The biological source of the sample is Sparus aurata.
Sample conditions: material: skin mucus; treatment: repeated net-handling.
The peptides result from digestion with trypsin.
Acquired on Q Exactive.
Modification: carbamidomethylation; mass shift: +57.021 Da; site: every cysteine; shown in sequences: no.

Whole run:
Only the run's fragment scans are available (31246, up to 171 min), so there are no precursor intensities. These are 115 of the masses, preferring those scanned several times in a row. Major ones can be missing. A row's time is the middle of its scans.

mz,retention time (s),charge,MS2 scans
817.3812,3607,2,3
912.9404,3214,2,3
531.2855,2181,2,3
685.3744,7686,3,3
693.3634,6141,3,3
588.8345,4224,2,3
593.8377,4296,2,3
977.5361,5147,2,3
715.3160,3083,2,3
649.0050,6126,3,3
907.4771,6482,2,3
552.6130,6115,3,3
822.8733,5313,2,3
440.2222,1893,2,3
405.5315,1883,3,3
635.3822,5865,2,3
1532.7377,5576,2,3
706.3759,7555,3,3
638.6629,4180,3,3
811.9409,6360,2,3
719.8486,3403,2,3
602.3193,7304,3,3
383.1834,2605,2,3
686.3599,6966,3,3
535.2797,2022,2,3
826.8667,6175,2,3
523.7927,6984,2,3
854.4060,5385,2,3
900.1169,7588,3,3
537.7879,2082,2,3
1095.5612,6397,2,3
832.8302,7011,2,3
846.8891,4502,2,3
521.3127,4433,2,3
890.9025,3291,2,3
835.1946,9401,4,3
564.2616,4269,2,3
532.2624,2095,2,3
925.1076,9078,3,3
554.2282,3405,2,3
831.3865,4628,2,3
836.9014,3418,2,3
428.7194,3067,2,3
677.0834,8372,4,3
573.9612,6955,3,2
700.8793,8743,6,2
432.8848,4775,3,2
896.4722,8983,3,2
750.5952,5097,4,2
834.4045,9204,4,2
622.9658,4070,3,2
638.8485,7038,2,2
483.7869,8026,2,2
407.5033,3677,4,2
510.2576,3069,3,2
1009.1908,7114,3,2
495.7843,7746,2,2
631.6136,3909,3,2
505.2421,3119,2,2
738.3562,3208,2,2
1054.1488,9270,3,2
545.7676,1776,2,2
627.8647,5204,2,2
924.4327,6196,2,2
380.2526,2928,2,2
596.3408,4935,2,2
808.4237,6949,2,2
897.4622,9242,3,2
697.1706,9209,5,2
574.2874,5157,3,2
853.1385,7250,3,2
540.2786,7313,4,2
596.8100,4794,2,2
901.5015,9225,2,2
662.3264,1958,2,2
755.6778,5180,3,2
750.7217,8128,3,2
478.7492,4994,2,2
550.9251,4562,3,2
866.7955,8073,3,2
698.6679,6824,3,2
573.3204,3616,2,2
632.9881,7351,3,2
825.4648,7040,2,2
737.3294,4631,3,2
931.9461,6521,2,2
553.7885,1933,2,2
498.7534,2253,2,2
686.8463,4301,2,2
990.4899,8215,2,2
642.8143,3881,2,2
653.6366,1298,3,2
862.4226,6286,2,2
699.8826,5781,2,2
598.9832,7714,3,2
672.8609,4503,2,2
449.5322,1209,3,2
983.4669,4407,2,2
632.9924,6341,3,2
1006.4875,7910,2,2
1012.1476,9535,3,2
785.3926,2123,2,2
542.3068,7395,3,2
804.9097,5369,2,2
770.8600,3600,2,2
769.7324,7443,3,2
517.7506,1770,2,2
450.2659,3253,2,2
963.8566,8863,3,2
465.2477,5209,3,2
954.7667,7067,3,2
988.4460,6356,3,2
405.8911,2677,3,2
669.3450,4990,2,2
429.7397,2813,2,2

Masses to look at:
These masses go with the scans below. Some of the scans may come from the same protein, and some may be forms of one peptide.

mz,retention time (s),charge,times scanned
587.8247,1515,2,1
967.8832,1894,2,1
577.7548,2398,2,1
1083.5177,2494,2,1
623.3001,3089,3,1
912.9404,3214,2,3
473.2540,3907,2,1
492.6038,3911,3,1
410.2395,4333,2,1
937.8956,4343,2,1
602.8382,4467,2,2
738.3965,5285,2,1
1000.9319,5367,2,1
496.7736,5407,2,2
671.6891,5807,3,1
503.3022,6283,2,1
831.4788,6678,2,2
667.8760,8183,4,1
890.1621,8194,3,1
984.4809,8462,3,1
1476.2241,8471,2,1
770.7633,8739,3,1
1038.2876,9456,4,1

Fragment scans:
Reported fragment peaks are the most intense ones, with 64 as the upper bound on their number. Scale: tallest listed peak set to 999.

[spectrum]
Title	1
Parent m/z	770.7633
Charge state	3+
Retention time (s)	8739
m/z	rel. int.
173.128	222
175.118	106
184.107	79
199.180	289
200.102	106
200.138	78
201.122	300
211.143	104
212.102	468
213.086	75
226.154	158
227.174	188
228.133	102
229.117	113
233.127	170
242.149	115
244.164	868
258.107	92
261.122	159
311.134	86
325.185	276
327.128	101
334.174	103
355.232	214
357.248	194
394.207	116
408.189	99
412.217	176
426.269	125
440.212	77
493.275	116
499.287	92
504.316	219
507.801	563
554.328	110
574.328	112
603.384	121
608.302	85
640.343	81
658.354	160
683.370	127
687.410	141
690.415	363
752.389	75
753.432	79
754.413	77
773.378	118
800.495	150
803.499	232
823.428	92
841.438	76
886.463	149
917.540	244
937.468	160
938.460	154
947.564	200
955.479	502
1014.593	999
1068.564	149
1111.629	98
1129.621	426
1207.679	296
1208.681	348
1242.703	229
Top hit: LLQAQESAGGILDPNLSVFLPK 0.99
Protein: Desmoplakin b (LOC115591463, A0A671W225)
Fragment assignments: 244.164 (y2); 357.248 (y3); 504.316 (y4); 603.384 (y5); 690.415 (y6); 803.499 (y7); 917.540 (y8); 1014.593 (y9); 507.801 (y9++); 1129.621 (y10); 1242.703 (y11); 227.174 (b2); 355.232 (b3); 426.269 (b4); 554.328 (b5); 683.370 (b6); 841.438 (b8); 955.479 (b10); 1068.564 (b11); 226.154 (y2-H2O); 499.287 (y9-NH3++); 752.389 (b7-H2O); 823.428 (b8-H2O); 937.468 (b10-H2O); 938.460 (b10-NH3); 199.180 (a2); 173.128 (int(LS-CO)); 184.107 (int(PN-CO)); 200.102 (int(QA)); 200.138 (int(NL-CO)); 201.122 (int(LS)); 211.143 (int(LP)); 212.102 (int(PN)); 213.086 (int(DP)); 228.133 (int(NL)); 229.117 (int(LD)); 242.149 (int(LQ)); 258.107 (int(QE)); 325.185 (int(PNL)); 327.128 (int(DPN)); 334.174 (int(SVF)); 412.217 (int(PNLS)); 440.212 (int(LDPN)); 658.354 (int(PNLSVF))

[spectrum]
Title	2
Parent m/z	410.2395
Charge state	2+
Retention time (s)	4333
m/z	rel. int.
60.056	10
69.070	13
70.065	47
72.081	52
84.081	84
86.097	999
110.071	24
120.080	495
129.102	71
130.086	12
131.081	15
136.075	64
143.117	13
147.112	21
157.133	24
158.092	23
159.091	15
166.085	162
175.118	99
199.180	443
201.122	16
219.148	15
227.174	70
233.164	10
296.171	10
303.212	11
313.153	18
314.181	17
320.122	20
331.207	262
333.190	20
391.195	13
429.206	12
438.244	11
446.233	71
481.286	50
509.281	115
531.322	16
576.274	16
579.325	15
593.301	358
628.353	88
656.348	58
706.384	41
Top hit: LIFDGVR 0.50; or LLFDGVR 0.50
Protein: Desmoplakin b (LOC115591463, A0A671W225)
Fragment assignments (best match): 175.118 (y1); 331.207 (y3); 446.233 (y4); 593.301 (y5); 706.384 (y6); 227.174 (b2); 158.092 (y1-NH3); 314.181 (y3-NH3); 429.206 (y4-NH3); 576.274 (y5-NH3); 199.180 (a2); 320.122 (int(FDG)); 72.081 (imm V); 86.097 (imm L/I); 120.080 (imm F)

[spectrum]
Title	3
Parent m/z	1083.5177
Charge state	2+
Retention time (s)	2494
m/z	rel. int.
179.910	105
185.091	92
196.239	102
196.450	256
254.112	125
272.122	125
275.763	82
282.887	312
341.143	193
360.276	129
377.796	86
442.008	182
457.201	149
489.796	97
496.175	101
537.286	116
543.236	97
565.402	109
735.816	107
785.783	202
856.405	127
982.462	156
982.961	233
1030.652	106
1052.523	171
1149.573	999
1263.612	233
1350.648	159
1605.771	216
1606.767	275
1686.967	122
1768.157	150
Top hit: TTPSSSPSASNPPVTTSMSTTK 0.90
Protein: Docking protein 1-like (dok1a, A0A671U129)
Fragment assignments: 856.405 (y8); 1052.523 (y10); 1149.573 (y11); 1263.612 (y12); 1350.648 (y13); 1605.771 (y16); 982.462 (y20++); 185.091 (b2-H2O); 543.236 (b6-H2O); 254.112 (int(PSS-H2O)); 272.122 (int(PSS)); 457.201 (int(PSASN)); 982.961 (y20++ isotope); 1606.767 (y16 isotope)

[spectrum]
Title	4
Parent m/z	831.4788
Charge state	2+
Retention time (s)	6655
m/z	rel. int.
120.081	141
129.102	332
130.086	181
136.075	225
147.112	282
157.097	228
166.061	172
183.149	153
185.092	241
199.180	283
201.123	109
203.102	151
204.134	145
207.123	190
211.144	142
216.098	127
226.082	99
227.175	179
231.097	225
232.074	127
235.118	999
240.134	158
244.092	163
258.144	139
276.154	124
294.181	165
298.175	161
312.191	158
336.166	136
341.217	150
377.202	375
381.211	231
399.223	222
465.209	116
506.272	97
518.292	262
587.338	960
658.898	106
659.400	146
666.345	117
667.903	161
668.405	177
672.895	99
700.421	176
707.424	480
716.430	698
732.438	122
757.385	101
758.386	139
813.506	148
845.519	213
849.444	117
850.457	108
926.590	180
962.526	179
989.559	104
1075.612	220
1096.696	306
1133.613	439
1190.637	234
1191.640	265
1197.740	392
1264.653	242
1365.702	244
Top hit: TEPHTGLLLLPITEK 0.99
Protein: Desmoplakin b (LOC115591463, A0A671W225)
Fragment assignments: 147.112 (y1); 276.154 (y2); 377.202 (y3); 587.338 (y5); 700.421 (y6); 813.506 (y7); 926.590 (y8); 1096.696 (y10); 1197.740 (y11); 667.903 (y12++); 716.430 (y13++); 231.097 (b2); 465.209 (b4); 849.444 (b8); 962.526 (b9); 1075.612 (b10); 129.102 (y1-H2O); 130.086 (y1-NH3); 258.144 (y2-H2O); 658.898 (y12-H2O++); 707.424 (y13-H2O++); 203.102 (a2); 183.149 (int(LP-CO)); 199.180 (int(LL-CO)); 207.123 (int(PH-CO)); 211.144 (int(LP)); 227.175 (int(LL)); 235.118 (int(PH)); 294.181 (int(PIT-H2O)); 312.191 (int(PIT)); 336.166 (int(PHT)); 506.272 (int(PHTGL)); 659.400 (y12-H2O++ isotope); 668.405 (y12++ isotope)

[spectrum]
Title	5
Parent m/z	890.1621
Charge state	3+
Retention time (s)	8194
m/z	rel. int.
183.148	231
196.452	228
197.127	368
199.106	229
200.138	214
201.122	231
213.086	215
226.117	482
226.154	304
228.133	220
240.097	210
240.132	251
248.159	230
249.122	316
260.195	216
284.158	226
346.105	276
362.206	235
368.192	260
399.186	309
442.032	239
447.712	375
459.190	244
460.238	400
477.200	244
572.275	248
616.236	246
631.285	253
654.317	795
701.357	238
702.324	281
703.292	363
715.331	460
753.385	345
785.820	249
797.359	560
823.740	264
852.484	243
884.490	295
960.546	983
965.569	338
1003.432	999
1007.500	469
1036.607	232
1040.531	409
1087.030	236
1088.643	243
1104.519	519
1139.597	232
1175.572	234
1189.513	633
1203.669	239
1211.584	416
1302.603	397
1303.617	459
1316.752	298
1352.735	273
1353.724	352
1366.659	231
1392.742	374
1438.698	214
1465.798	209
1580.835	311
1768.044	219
Top hit: KPVSAQQLLACGVLDKPTFNQLIK 0.90
Protein: Desmoplakin b (LOC115591463, A0A671W225)
Fragment assignments: 260.195 (y2); 960.546 (y8); 1088.643 (y9); 1203.669 (y10); 1316.752 (y11); 226.154 (b2); 852.484 (b8); 965.569 (b9); 1036.607 (b10); 1352.735 (b13); 1465.798 (b14); 1580.835 (b15); 1139.597 (b21-H2O++); 884.490 (parent-NH3+++); 284.158 (int(PVS)); 701.357 (int(PTFNQL))

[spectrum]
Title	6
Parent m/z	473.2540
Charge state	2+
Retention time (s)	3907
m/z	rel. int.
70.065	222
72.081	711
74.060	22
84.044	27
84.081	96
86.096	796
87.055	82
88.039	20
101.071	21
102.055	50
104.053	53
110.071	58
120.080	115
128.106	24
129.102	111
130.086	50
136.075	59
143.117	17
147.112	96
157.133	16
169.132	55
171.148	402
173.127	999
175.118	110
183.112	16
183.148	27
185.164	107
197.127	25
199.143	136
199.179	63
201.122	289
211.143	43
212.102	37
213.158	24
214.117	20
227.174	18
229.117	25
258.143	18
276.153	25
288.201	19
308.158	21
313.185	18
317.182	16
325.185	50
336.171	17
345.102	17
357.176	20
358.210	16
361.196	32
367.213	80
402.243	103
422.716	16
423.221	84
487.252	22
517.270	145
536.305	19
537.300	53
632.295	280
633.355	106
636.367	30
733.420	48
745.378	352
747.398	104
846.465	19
Top hit: SLLDDNLR 0.99
Protein: Desmoplakin b (LOC115591463, A0A671W225)
Fragment assignments: 175.118 (y1); 288.201 (y2); 402.243 (y3); 517.270 (y4); 632.295 (y5); 745.378 (y6); 201.122 (b2); 183.112 (b2-H2O); 173.127 (a2); 199.179 (int(LL-CO)); 227.174 (int(LL)); 229.117 (int(LD)); 345.102 (int(DDN)); 86.096 (imm L/I); 87.055 (imm N); 88.039 (imm D)
Probably co-isolated: VVNPLFEK [z=2] - 147.112 (y1); 199.143 (b2); 276.153 (y2); 313.185 (b3); 423.221 (y3); 536.305 (y4); 633.355 (y5); 747.398 (y6); 846.465 (y7)

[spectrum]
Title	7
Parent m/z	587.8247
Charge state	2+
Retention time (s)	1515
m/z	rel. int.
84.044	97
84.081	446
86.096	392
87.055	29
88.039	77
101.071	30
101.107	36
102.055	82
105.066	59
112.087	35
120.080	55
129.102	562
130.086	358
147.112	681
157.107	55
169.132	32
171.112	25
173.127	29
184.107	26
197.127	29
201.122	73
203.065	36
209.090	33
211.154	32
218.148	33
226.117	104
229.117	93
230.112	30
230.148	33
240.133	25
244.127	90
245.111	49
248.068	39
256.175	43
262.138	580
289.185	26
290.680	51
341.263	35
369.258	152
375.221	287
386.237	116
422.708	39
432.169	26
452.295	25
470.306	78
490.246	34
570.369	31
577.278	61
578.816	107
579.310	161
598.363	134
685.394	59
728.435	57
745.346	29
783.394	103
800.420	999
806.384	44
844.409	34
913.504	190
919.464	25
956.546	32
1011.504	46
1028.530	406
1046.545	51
Top hit: RVITQSDLDK 0.99
Protein: Desmoplakin b (LOC115591463, A0A671W225)
Fragment assignments: 147.112 (y1); 262.138 (y2); 375.221 (y3); 490.246 (y4); 577.278 (y5); 806.384 (y7); 919.464 (y8); 256.175 (b2); 369.258 (b3); 470.306 (b4); 598.363 (b5); 685.394 (b6); 800.420 (b7); 913.504 (b8); 1028.530 (b9); 129.102 (y1-H2O); 130.086 (y1-NH3); 244.127 (y2-H2O); 245.111 (y2-NH3); 452.295 (b4-H2O); 290.680 (b5-H2O++); 783.394 (b7-NH3); 1011.504 (b9-NH3); 341.263 (a3); 570.369 (a5); 578.816 (parent-H2O++); 579.310 (parent-NH3++); 201.122 (int(DL-CO)); 203.065 (int(SD)); 229.117 (int(DL)); 230.112 (int(TQ)); 432.169 (int(TQSD)); 84.044 (imm Q-NH3); 84.081 (imm K-NH3); 86.096 (imm L/I); 88.039 (imm D); 101.071 (imm Q); 101.107 (imm K); 112.087 (imm R-NH3)

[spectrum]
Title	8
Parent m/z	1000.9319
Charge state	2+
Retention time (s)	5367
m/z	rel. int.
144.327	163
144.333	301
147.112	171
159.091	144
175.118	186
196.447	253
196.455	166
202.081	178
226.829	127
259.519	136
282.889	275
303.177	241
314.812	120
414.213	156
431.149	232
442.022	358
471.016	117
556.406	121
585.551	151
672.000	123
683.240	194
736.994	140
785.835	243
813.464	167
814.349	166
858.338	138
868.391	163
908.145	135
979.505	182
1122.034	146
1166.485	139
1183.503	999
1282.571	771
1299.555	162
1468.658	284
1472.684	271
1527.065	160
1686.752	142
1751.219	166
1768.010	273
Top hit: SNNDTWVSNNSYWEQR isolated at M+1 0.99
Protein: Oxysterol-binding protein (OSBPL3, A0A671XYX7)
Fragment assignments: 175.118 (y1); 303.177 (y2); 868.391 (y6); 1183.503 (y9); 1282.571 (y10); 1468.658 (y11); 202.081 (b2); 431.149 (b4); 414.213 (y3-H2O); 1166.485 (y9-NH3); 159.091 (imm W)

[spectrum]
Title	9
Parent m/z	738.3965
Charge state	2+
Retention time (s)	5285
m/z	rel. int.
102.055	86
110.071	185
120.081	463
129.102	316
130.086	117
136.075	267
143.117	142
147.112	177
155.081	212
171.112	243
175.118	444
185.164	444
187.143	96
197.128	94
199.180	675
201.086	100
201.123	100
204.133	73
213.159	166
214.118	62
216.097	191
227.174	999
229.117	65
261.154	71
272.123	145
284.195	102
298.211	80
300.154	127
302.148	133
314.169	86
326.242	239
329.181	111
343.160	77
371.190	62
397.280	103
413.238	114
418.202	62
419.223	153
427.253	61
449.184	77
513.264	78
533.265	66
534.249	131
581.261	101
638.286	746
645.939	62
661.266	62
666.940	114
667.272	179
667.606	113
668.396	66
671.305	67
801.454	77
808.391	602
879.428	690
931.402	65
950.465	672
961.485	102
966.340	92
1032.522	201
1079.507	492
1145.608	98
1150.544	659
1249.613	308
Top hit: LLVAEAAAVGYQDR 0.99
Protein: Desmoplakin b (LOC115591463, A0A671W225)
Fragment assignments: 175.118 (y1); 418.202 (y3); 581.261 (y4); 638.286 (y5); 808.391 (y7); 879.428 (y8); 950.465 (y9); 1079.507 (y10); 1150.544 (y11); 1249.613 (y12); 227.174 (b2); 326.242 (b3); 397.280 (b4); 668.396 (b7); 199.180 (a2); 143.117 (int(VA-CO)); 171.112 (int(VA)); 185.164 (int(LV-CO)); 201.086 (int(AE)); 213.159 (int(LV)); 214.118 (int(AAA)); 272.123 (int(AEA)); 284.195 (int(LVA)); 300.154 (int(VAE)); 343.160 (int(AEAA)); 371.190 (int(VAEA)); 413.238 (int(LVAE)); 102.055 (imm E); 136.075 (imm Y)

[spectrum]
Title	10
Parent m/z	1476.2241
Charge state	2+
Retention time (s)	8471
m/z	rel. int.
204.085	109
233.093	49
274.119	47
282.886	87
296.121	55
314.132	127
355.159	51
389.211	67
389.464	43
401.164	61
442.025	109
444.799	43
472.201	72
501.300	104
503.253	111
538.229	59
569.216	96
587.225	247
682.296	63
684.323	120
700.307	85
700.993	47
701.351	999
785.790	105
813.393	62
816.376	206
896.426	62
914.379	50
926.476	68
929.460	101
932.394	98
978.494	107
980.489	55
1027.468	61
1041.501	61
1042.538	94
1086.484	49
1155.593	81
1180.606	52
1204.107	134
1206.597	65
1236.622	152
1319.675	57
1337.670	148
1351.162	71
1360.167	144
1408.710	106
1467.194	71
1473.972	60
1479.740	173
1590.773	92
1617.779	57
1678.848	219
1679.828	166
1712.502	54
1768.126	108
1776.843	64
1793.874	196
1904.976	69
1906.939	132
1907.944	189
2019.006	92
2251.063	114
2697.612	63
Top hit: TMPTDSADLLLDAQAATGHIIDPTNNQK 0.99
Protein: Desmoplakin b (LOC115591463, A0A671W225)
Fragment assignments: 389.211 (y3); 503.253 (y4); 701.351 (y6); 816.376 (y7); 929.460 (y8); 1042.538 (y9); 1236.622 (y11); 1337.670 (y12); 1408.710 (y13); 1479.740 (y14); 1678.848 (y16); 1793.874 (y17); 1906.939 (y18); 1360.167 (y26++); 233.093 (b2); 932.394 (b9); 2251.063 (b22); 684.323 (y6-NH3); 1590.773 (y15-NH3); 1776.843 (y17-NH3); 1351.162 (y26-H2O++); 914.379 (b9-H2O); 1027.468 (b10-H2O); 1467.194 (parent-H2O++); 296.121 (int(PTD-H2O)); 314.132 (int(PTD)); 401.164 (int(PTDS)); 472.201 (int(PTDSA)); 587.225 (int(PTDSAD)); 1907.944 (y18 isotope)

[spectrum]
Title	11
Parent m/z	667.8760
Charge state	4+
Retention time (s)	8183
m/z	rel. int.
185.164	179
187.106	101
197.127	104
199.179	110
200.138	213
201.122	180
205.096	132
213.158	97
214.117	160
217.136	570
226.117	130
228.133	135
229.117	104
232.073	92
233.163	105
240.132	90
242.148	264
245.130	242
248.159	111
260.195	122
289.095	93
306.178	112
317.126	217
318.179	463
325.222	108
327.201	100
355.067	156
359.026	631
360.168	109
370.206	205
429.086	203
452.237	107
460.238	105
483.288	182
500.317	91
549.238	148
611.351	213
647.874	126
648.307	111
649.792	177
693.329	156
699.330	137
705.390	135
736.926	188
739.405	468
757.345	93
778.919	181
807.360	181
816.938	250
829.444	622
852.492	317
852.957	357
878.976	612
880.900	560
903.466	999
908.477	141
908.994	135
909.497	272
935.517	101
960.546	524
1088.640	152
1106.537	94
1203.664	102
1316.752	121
Same neutral mass as scan 5, in a different charge state and at about the same time. Shared peaks include scan 5's b8, y2, y8, y9, y10 and y11.
Top hit: KPVSAQQLLACGVLDKPTFNQLIK 0.99
Protein: Desmoplakin b (LOC115591463, A0A671W225)
Fragment assignments: 260.195 (y2); 960.546 (y8); 1088.640 (y9); 1203.664 (y10); 1316.752 (y11); 736.926 (y13++); 816.938 (y14++); 908.994 (y16++); 325.222 (b3); 483.288 (b5); 242.148 (b5++); 611.351 (b6); 306.178 (b6++); 739.405 (b7); 370.206 (b7++); 852.492 (b8); 289.095 (int(ACG)); 317.126 (int(CGV)); 327.201 (int(KPT)); 909.497 (y16++ isotope)

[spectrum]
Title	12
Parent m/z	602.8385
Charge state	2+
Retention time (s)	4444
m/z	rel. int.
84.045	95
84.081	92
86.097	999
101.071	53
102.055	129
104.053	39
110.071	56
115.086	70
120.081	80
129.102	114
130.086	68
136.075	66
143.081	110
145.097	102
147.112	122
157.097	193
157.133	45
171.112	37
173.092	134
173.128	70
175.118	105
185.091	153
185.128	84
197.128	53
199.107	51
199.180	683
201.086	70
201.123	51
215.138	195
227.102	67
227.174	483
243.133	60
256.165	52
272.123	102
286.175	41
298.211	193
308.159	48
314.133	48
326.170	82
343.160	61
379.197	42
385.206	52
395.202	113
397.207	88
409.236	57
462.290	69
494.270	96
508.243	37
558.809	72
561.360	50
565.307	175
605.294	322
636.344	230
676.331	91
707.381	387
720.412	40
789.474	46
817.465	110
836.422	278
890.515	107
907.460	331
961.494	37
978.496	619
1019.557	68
Top hit: LLAAEAAAVGYR 0.99
Protein: Desmoplakin b (LOC115591463, A0A671W225)
Fragment assignments: 175.118 (y1); 395.202 (y3); 494.270 (y4); 565.307 (y5); 636.344 (y6); 707.381 (y7); 836.422 (y8); 907.460 (y9); 978.496 (y10); 227.174 (b2); 298.211 (b3); 199.180 (a2); 115.086 (int(AA-CO)); 129.102 (int(VG-CO)); 143.081 (int(AA)); 157.097 (int(VG)); 157.133 (int(LA-CO)); 171.112 (int(AV)); 173.092 (int(AE-CO)); 185.128 (int(LA)); 201.086 (int(AE)); 256.165 (int(LAA)); 272.123 (int(AAE)); 343.160 (int(AAEA)); 385.206 (int(LAAE)); 84.045 (imm E-H2O); 86.097 (imm L/I); 102.055 (imm E); 136.075 (imm Y)

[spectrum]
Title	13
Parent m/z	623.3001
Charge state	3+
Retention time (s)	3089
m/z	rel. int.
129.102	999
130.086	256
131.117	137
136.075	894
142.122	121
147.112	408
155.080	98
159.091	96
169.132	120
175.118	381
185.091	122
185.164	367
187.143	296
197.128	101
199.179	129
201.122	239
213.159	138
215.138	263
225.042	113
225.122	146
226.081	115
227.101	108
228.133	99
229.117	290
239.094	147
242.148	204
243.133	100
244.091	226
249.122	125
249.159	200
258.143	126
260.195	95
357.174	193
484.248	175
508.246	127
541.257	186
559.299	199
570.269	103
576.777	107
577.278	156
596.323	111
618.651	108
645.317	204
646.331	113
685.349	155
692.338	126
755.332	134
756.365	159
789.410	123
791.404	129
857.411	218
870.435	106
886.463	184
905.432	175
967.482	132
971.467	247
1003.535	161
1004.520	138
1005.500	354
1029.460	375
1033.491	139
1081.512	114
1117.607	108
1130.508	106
Top hit: VEIQDMAGGGAGADHGAGVR 0.90
Protein: Docking protein 1-like (dok1a, A0A671U129)
Fragment assignments: 175.118 (y1); 596.323 (y6); 1081.512 (y13); 541.257 (y13++); 576.777 (y14++); 229.117 (b2); 1029.460 (b11); 755.332 (y17-NH3++); 201.122 (a2)
Probably co-isolated: LTGDTSVMTYR [z=2] - 215.138 (b2); 570.269 (y4); 756.365 (y6); 857.411 (y7); 1130.508 (y10)

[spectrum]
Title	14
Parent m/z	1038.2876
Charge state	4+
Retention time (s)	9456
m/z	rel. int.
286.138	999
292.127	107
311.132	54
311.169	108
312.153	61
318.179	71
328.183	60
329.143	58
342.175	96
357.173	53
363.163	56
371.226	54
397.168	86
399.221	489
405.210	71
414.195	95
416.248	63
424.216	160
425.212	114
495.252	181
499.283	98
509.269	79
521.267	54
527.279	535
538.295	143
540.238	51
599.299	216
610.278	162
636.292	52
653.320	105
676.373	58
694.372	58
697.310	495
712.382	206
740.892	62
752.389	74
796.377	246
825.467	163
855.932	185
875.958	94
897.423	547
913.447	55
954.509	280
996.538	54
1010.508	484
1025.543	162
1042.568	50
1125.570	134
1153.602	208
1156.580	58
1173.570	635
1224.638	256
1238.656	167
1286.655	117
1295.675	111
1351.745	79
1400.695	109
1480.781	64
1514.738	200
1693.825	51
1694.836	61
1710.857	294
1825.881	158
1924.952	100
Top hit: DGLLQPGTTLELLEAQAASGFIVDPVNNLYLTVSDAYNK 0.99
Protein: Desmoplakin b (LOC115591463, A0A671W225)
Fragment assignments: 424.216 (y3); 495.252 (y4); 610.278 (y5); 697.310 (y6); 796.377 (y7); 897.423 (y8); 1010.508 (y9); 1173.570 (y10); 1286.655 (y11); 1400.695 (y12); 1514.738 (y13); 1710.857 (y15); 855.932 (y15++); 1825.881 (y16); 913.447 (y16++); 1924.952 (y17); 286.138 (b3); 399.221 (b4); 527.279 (b5); 1125.570 (b11); 1238.656 (b12); 1351.745 (b13); 1480.781 (b14); 1693.825 (y15-NH3); 509.269 (b5-H2O); 371.226 (a4); 499.283 (a5); 292.127 (int(SGF)); 311.132 (int(EAQ-H2O)); 311.169 (int(PVN)); 312.153 (int(VDP)); 318.179 (int(GFI)); 328.183 (int(IVD)); 329.143 (int(EAQ)); 342.175 (int(NNL)); 357.173 (int(PGTT)); 363.163 (int(ASGF)); 405.210 (int(SGFI)); 425.212 (int(PVNN)); 538.295 (int(PVNNL)); 599.299 (int(PGTTLE)); 1694.836 (y15-NH3 isotope)

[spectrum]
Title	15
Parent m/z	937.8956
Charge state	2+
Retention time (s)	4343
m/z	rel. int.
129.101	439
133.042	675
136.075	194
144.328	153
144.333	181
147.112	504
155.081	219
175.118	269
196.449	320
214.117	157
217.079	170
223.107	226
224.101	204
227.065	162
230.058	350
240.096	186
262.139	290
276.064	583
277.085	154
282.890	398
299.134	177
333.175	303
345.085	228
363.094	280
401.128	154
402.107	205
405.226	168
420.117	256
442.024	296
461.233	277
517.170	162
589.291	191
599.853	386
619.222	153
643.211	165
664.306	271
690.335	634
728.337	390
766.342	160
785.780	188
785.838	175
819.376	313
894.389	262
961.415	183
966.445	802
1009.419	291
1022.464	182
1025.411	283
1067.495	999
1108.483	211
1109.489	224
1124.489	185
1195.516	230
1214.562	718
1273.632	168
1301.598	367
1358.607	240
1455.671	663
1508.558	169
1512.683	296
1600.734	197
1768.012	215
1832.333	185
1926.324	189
Top hit: CDSGPGSFTFETQQADK 0.99
Protein: Docking protein 1-like (dok1a, A0A671U129)
Fragment assignments: 147.112 (y1); 262.139 (y2); 333.175 (y3); 461.233 (y4); 589.291 (y5); 690.335 (y6); 819.376 (y7); 966.445 (y8); 1067.495 (y9); 1214.562 (y10); 1301.598 (y11); 1358.607 (y12); 1455.671 (y13); 728.337 (y13++); 1512.683 (y14); 276.064 (b2); 363.094 (b3); 420.117 (b4); 517.170 (b5); 129.101 (y1-H2O); 345.085 (b3-H2O); 402.107 (b4-H2O); 643.211 (b7-H2O); 133.042 (a1); 155.081 (int(GP)); 299.134 (int(SGPG))

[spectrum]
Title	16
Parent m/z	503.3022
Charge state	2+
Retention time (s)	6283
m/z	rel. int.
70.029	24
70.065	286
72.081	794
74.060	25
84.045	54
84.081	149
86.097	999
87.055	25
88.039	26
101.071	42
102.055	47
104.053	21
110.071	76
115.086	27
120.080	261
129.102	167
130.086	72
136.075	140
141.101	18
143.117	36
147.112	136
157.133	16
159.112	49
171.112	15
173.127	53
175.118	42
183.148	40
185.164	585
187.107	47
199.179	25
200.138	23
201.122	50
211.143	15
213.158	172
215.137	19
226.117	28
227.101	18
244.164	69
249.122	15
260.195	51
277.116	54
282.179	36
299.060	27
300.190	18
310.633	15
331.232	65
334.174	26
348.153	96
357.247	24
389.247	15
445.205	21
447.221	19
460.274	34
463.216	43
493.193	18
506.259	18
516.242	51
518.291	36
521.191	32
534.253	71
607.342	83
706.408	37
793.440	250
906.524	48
Top hit: VLSVFEAIK 0.99
Protein: Desmoplakin b (LOC115591463, A0A671W225)
Fragment assignments: 147.112 (y1); 260.195 (y2); 331.232 (y3); 460.274 (y4); 607.342 (y5); 706.408 (y6); 793.440 (y7); 906.524 (y8); 213.158 (b2); 300.190 (b3); 129.102 (y1-H2O); 130.086 (y1-NH3); 282.179 (b3-H2O); 185.164 (a2); 159.112 (int(SV-CO)); 173.127 (int(LS-CO)); 187.107 (int(SV)); 201.122 (int(LS)); 249.122 (int(FE-CO)); 277.116 (int(FE)); 334.174 (int(SVF)); 348.153 (int(FEA)); 447.221 (int(VFEA)); 463.216 (int(SVFE)); 72.081 (imm V); 84.045 (imm E-H2O); 84.081 (imm K-NH3); 86.097 (imm L/I); 102.055 (imm E); 120.080 (imm F)

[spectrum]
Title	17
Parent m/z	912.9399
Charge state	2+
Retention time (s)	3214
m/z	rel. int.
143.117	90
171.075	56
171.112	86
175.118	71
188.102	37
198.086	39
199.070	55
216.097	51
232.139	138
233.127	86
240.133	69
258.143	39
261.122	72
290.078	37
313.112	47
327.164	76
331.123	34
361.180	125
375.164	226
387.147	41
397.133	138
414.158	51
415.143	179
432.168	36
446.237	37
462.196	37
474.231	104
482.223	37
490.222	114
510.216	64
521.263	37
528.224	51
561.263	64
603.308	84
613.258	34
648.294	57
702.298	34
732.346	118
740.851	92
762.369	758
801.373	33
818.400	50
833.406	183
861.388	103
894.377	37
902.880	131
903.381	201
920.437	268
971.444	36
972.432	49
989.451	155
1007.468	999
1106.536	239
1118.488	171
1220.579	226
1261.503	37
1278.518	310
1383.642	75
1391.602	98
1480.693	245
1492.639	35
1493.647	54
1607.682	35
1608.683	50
Top hit: GISSPYNVSSAPGSTTGSR 0.99
Protein: Desmoplakin b (LOC115591463, A0A671W225)
Fragment assignments: 175.118 (y1); 521.263 (y5); 762.369 (y8); 833.406 (y9); 920.437 (y10); 1007.468 (y11); 1106.536 (y12); 1220.579 (y13); 1383.642 (y14); 1480.693 (y15); 740.851 (y15++); 171.112 (b2); 258.143 (b3); 818.400 (b8); 648.294 (y7-NH3); 989.451 (y11-H2O); 240.133 (b3-H2O); 327.164 (b4-H2O); 801.373 (b8-NH3); 143.117 (a2); 233.127 (int(PY-CO)); 261.122 (int(PY)); 375.164 (int(PYN)); 462.196 (int(SPYN)); 474.231 (int(PYNV)); 561.263 (int(PYNVS))

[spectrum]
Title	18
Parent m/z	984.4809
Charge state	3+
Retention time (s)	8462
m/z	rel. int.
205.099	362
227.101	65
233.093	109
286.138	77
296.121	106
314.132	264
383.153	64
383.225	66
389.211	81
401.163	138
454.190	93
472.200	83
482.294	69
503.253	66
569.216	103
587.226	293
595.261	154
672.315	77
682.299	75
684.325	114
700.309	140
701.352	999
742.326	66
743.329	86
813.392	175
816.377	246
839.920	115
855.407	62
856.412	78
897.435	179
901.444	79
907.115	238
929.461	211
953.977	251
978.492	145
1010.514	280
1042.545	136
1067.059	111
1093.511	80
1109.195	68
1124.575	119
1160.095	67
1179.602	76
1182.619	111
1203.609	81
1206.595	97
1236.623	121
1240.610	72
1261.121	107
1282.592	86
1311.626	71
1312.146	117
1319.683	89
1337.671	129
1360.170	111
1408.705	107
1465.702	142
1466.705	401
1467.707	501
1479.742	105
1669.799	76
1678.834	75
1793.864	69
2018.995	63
The same neutral mass as scan 10, in a different charge state and at about the same time. Shared peaks include that scan's y9, y11, y12, y13, y14, y16, y17 and y26++.
Top hit: TMPTDSADLLLDAQAATGHIIDPTNNQK 0.99
Protein: Desmoplakin b (LOC115591463, A0A671W225)
Fragment assignments: 389.211 (y3); 503.253 (y4); 701.352 (y6); 816.377 (y7); 929.461 (y8); 1042.545 (y9); 1179.602 (y10); 1236.623 (y11); 1337.671 (y12); 1408.705 (y13); 1479.742 (y14); 1678.834 (y16); 839.920 (y16++); 1793.864 (y17); 897.435 (y17++); 953.977 (y18++); 1010.514 (y19++); 1067.059 (y20++); 1124.575 (y21++); 1160.095 (y22++); 1203.609 (y23++); 1261.121 (y24++); 1360.170 (y26++); 907.115 (y26+++); 233.093 (b2); 684.325 (y6-NH3); 205.099 (a2); 296.121 (int(PTD-H2O)); 314.132 (int(PTD)); 401.163 (int(PTDS)); 472.200 (int(PTDSA)); 587.226 (int(PTDSAD))
Probably co-isolated: VVVTTPEGEVVLFPCYR [z=2] - 595.261 (y4); 742.326 (y5); 855.407 (y6); 1465.702 (y12)

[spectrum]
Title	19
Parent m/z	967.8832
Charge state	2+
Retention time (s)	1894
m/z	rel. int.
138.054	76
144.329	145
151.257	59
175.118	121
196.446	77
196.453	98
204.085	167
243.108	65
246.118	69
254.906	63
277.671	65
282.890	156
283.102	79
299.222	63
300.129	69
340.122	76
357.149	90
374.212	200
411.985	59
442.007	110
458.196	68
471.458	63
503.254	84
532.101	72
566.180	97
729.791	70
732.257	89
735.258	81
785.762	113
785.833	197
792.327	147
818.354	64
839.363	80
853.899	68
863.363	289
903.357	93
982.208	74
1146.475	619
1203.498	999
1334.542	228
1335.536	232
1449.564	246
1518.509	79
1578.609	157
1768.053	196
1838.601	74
Top hit: GGGGQEDMGPGEACEEGAAR 0.99
Protein: G1 to S phase transition 1 (GSPT1, A0A671V0W5)
Fragment assignments: 175.118 (y1); 374.212 (y4); 503.254 (y5); 792.327 (y7); 863.363 (y8); 1146.475 (y11); 1203.498 (y12); 1334.542 (y13); 1449.564 (y14); 1578.609 (y15); 357.149 (b5); 732.257 (b8); 340.122 (b5-NH3); 243.108 (int(GGQ)); 300.129 (int(GGGQ)); 1335.536 (y13 isotope)

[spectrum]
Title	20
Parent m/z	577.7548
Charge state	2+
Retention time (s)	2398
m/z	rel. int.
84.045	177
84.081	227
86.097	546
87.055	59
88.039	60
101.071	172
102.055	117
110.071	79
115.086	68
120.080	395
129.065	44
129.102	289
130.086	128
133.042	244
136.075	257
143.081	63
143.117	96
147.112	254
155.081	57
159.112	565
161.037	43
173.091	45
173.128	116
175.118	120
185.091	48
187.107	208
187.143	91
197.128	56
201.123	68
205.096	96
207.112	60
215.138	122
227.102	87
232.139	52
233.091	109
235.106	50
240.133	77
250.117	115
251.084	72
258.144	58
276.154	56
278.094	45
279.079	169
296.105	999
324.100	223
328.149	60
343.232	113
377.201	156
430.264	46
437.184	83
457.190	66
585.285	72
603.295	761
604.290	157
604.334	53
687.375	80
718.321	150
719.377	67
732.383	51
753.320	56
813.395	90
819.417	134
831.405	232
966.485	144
Top hit: CYLDPETEK 0.99
Protein: Desmoplakin b (LOC115591463, A0A671W225)
Fragment assignments: 147.112 (y1); 276.154 (y2); 377.201 (y3); 603.295 (y5); 718.321 (y6); 831.405 (y7); 324.100 (b2); 437.184 (b3); 129.102 (y1-H2O); 130.086 (y1-NH3); 258.144 (y2-H2O); 585.285 (y5-H2O); 813.395 (y7-H2O); 133.042 (a1); 296.105 (a2); 227.102 (int(PE)); 328.149 (int(PET)); 457.190 (int(PETE)); 84.045 (imm E-H2O); 84.081 (imm K-NH3); 86.097 (imm L/I); 88.039 (imm D); 102.055 (imm E); 136.075 (imm Y)

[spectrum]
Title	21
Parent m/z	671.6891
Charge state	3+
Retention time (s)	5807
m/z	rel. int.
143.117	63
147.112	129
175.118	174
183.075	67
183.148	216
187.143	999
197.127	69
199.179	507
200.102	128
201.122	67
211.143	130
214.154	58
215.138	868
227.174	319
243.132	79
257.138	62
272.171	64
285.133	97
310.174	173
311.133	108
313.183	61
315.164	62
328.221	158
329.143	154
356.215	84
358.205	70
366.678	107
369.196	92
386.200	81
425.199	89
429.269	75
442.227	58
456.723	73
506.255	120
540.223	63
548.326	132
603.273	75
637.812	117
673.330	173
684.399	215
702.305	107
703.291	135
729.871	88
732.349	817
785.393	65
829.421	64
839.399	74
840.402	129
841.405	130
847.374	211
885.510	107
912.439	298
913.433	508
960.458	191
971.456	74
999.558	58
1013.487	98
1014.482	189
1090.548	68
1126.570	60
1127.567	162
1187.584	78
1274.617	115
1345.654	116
Top hit: LLEAQIASGGIIDPEHGHR 0.99
Protein: Desmoplakin b (LOC115591463, A0A671W225)
Fragment assignments: 175.118 (y1); 369.196 (y3); 506.255 (y4); 732.349 (y6); 366.678 (y6++); 847.374 (y7); 960.458 (y8); 1187.584 (y11); 1274.617 (y12); 637.812 (y12++); 1345.654 (y13); 673.330 (y13++); 729.871 (y14++); 829.421 (y16++); 227.174 (b2); 356.215 (b3); 785.393 (y15-NH3++); 199.179 (a2); 328.221 (a3); 311.133 (int(EAQ-H2O)); 313.183 (int(AQI)); 315.164 (int(SGGI)); 329.143 (int(EAQ)); 442.227 (int(LEAQ))
Probably co-isolated: TLLTPIYNDYK [z=2] - 147.112 (y1); 215.138 (b2); 310.174 (y2); 425.199 (y3); 429.269 (b4); 702.305 (y5); 912.439 (y7); 1013.487 (y8); 1126.570 (y9)

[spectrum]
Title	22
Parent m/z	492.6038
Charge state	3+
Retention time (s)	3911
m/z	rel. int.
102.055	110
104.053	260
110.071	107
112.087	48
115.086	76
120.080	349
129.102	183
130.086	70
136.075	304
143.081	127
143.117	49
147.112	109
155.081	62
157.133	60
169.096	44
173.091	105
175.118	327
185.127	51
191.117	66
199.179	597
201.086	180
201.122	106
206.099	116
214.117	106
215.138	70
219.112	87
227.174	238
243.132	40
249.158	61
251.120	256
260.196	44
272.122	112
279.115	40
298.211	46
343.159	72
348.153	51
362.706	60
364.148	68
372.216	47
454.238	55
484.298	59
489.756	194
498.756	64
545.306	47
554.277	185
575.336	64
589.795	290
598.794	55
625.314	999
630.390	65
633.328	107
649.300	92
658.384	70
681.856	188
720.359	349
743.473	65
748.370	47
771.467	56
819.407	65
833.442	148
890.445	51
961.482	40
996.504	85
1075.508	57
Against scan 12, this peptide measures about 271.13 Da heavier. Shared peaks include scan 12's b2, b3 and y1.
Top hit: LLAAEAAAVGYRDR 0.99
Protein: Desmoplakin b (LOC115591463, A0A671W225)
Fragment assignments: 175.118 (y1); 454.238 (y8++); 489.756 (y9++); 554.277 (y10++); 589.795 (y11++); 625.314 (y12++); 681.856 (y13++); 227.174 (b2); 298.211 (b3); 649.300 (y5-NH3); 748.370 (y6-NH3); 819.407 (y7-NH3); 890.445 (y8-NH3); 961.482 (y9-NH3); 199.179 (a2); 115.086 (int(AA-CO)); 143.081 (int(AA)); 157.133 (int(LA-CO)); 173.091 (int(AE-CO)); 185.127 (int(LA)); 201.086 (int(AE)); 214.117 (int(AAA)); 272.122 (int(AAE)); 343.159 (int(AAEA)); 102.055 (imm E); 112.087 (imm R-NH3); 136.075 (imm Y)
Probably co-isolated: MFAEYLSSENKR [z=3] - 279.115 (b2); 633.328 (y5); 720.359 (y6); 833.442 (y7); 996.504 (y8)

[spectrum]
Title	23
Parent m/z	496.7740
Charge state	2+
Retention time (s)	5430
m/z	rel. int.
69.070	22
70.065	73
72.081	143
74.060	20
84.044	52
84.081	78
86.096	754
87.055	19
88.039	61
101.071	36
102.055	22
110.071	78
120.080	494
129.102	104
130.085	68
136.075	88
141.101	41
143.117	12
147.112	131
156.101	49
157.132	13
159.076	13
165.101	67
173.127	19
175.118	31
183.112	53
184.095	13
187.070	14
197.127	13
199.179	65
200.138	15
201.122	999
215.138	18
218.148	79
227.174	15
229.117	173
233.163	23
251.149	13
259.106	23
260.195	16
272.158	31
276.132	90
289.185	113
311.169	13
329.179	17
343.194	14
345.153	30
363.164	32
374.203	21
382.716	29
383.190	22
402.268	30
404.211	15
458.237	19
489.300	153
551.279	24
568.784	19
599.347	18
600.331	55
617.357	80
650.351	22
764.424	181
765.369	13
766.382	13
Top hit: TVAAFGGELK 0.99
Protein: Bile salt export pump (ABCB11, A0A671Y7U9)
Fragment assignments: 147.112 (y1); 260.195 (y2); 650.351 (y6); 201.122 (b2); 272.158 (b3); 343.194 (b4); 129.102 (y1-H2O); 130.085 (y1-NH3); 183.112 (b2-H2O); 74.060 (a1); 173.127 (a2); 159.076 (int(GE-CO)); 187.070 (int(GE)); 276.132 (int(AFG)); 72.081 (imm V); 84.044 (imm E-H2O); 84.081 (imm K-NH3); 86.096 (imm L/I); 102.055 (imm E); 120.080 (imm F)

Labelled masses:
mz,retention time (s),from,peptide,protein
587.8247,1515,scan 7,RVITQSDLDK,Desmoplakin b (A0A671W225)
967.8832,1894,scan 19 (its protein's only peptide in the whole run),GGGGQEDMGPGEACEEGAAR,GSPT1 (rests on one peptide)
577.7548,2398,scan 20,CYLDPETEK,Desmoplakin b (A0A671W225)
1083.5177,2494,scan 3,TTPSSSPSASNPPVTTSMSTTK,dok1a
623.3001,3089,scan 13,VEIQDMAGGGAGADHGAGVR,dok1a
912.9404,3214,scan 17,GISSPYNVSSAPGSTTGSR,Desmoplakin b (A0A671W225)
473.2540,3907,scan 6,SLLDDNLR,Desmoplakin b (A0A671W225)
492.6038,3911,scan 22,LLAAEAAAVGYRDR,Desmoplakin b (A0A671W225)
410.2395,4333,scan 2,LIFDGVR (I or L uncertain),Desmoplakin b (A0A671W225)
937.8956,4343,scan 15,CDSGPGSFTFETQQADK,dok1a
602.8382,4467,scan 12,LLAAEAAAVGYR,Desmoplakin b (A0A671W225)
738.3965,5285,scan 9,LLVAEAAAVGYQDR,Desmoplakin b (A0A671W225)
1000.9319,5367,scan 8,SNNDTWVSNNSYWEQR isolated at M+1,OSBPL3
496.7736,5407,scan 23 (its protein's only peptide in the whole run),TVAAFGGELK,ABCB11 (rests on one peptide)
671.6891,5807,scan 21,LLEAQIASGGIIDPEHGHR,Desmoplakin b (A0A671W225)
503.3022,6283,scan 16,VLSVFEAIK,Desmoplakin b (A0A671W225)
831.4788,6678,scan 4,TEPHTGLLLLPITEK,Desmoplakin b (A0A671W225)
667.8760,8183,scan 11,KPVSAQQLLACGVLDKPTFNQLIK,Desmoplakin b (A0A671W225)
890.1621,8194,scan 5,KPVSAQQLLACGVLDKPTFNQLIK,Desmoplakin b (A0A671W225)
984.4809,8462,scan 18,TMPTDSADLLLDAQAATGHIIDPTNNQK,Desmoplakin b (A0A671W225)
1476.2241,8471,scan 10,TMPTDSADLLLDAQAATGHIIDPTNNQK,Desmoplakin b (A0A671W225)
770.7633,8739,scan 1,LLQAQESAGGILDPNLSVFLPK,Desmoplakin b (A0A671W225)
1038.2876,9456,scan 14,DGLLQPGTTLELLEAQAASGFIVDPVNNLYLTVSDAYNK,Desmoplakin b (A0A671W225)

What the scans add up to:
- Scans 1, 2, 4, 5, 6, 7, 9, 10, 11, 12, 14, 16, 17, 18, 20, 21 and 22: 15 peptides of Desmoplakin b (LOC115591463, A0A671W225). These scans cover residues 2165-2179, 2185-2191, 2258-2285, 2305-2316, 2343-2364, 3034-3047, 3052-3060, 3520-3533, 3586-3593, 3602-3610, 3650-3673, 3954-3992, 4041-4059, 4210-4219 and 4616-4634 of its 4676 residues.
- Scans 3, 13 and 15: 3 peptides of Docking protein 1-like (dok1a, A0A671U129). These scans cover residues 39-58, 221-237 and 470-491 of its 508 residues.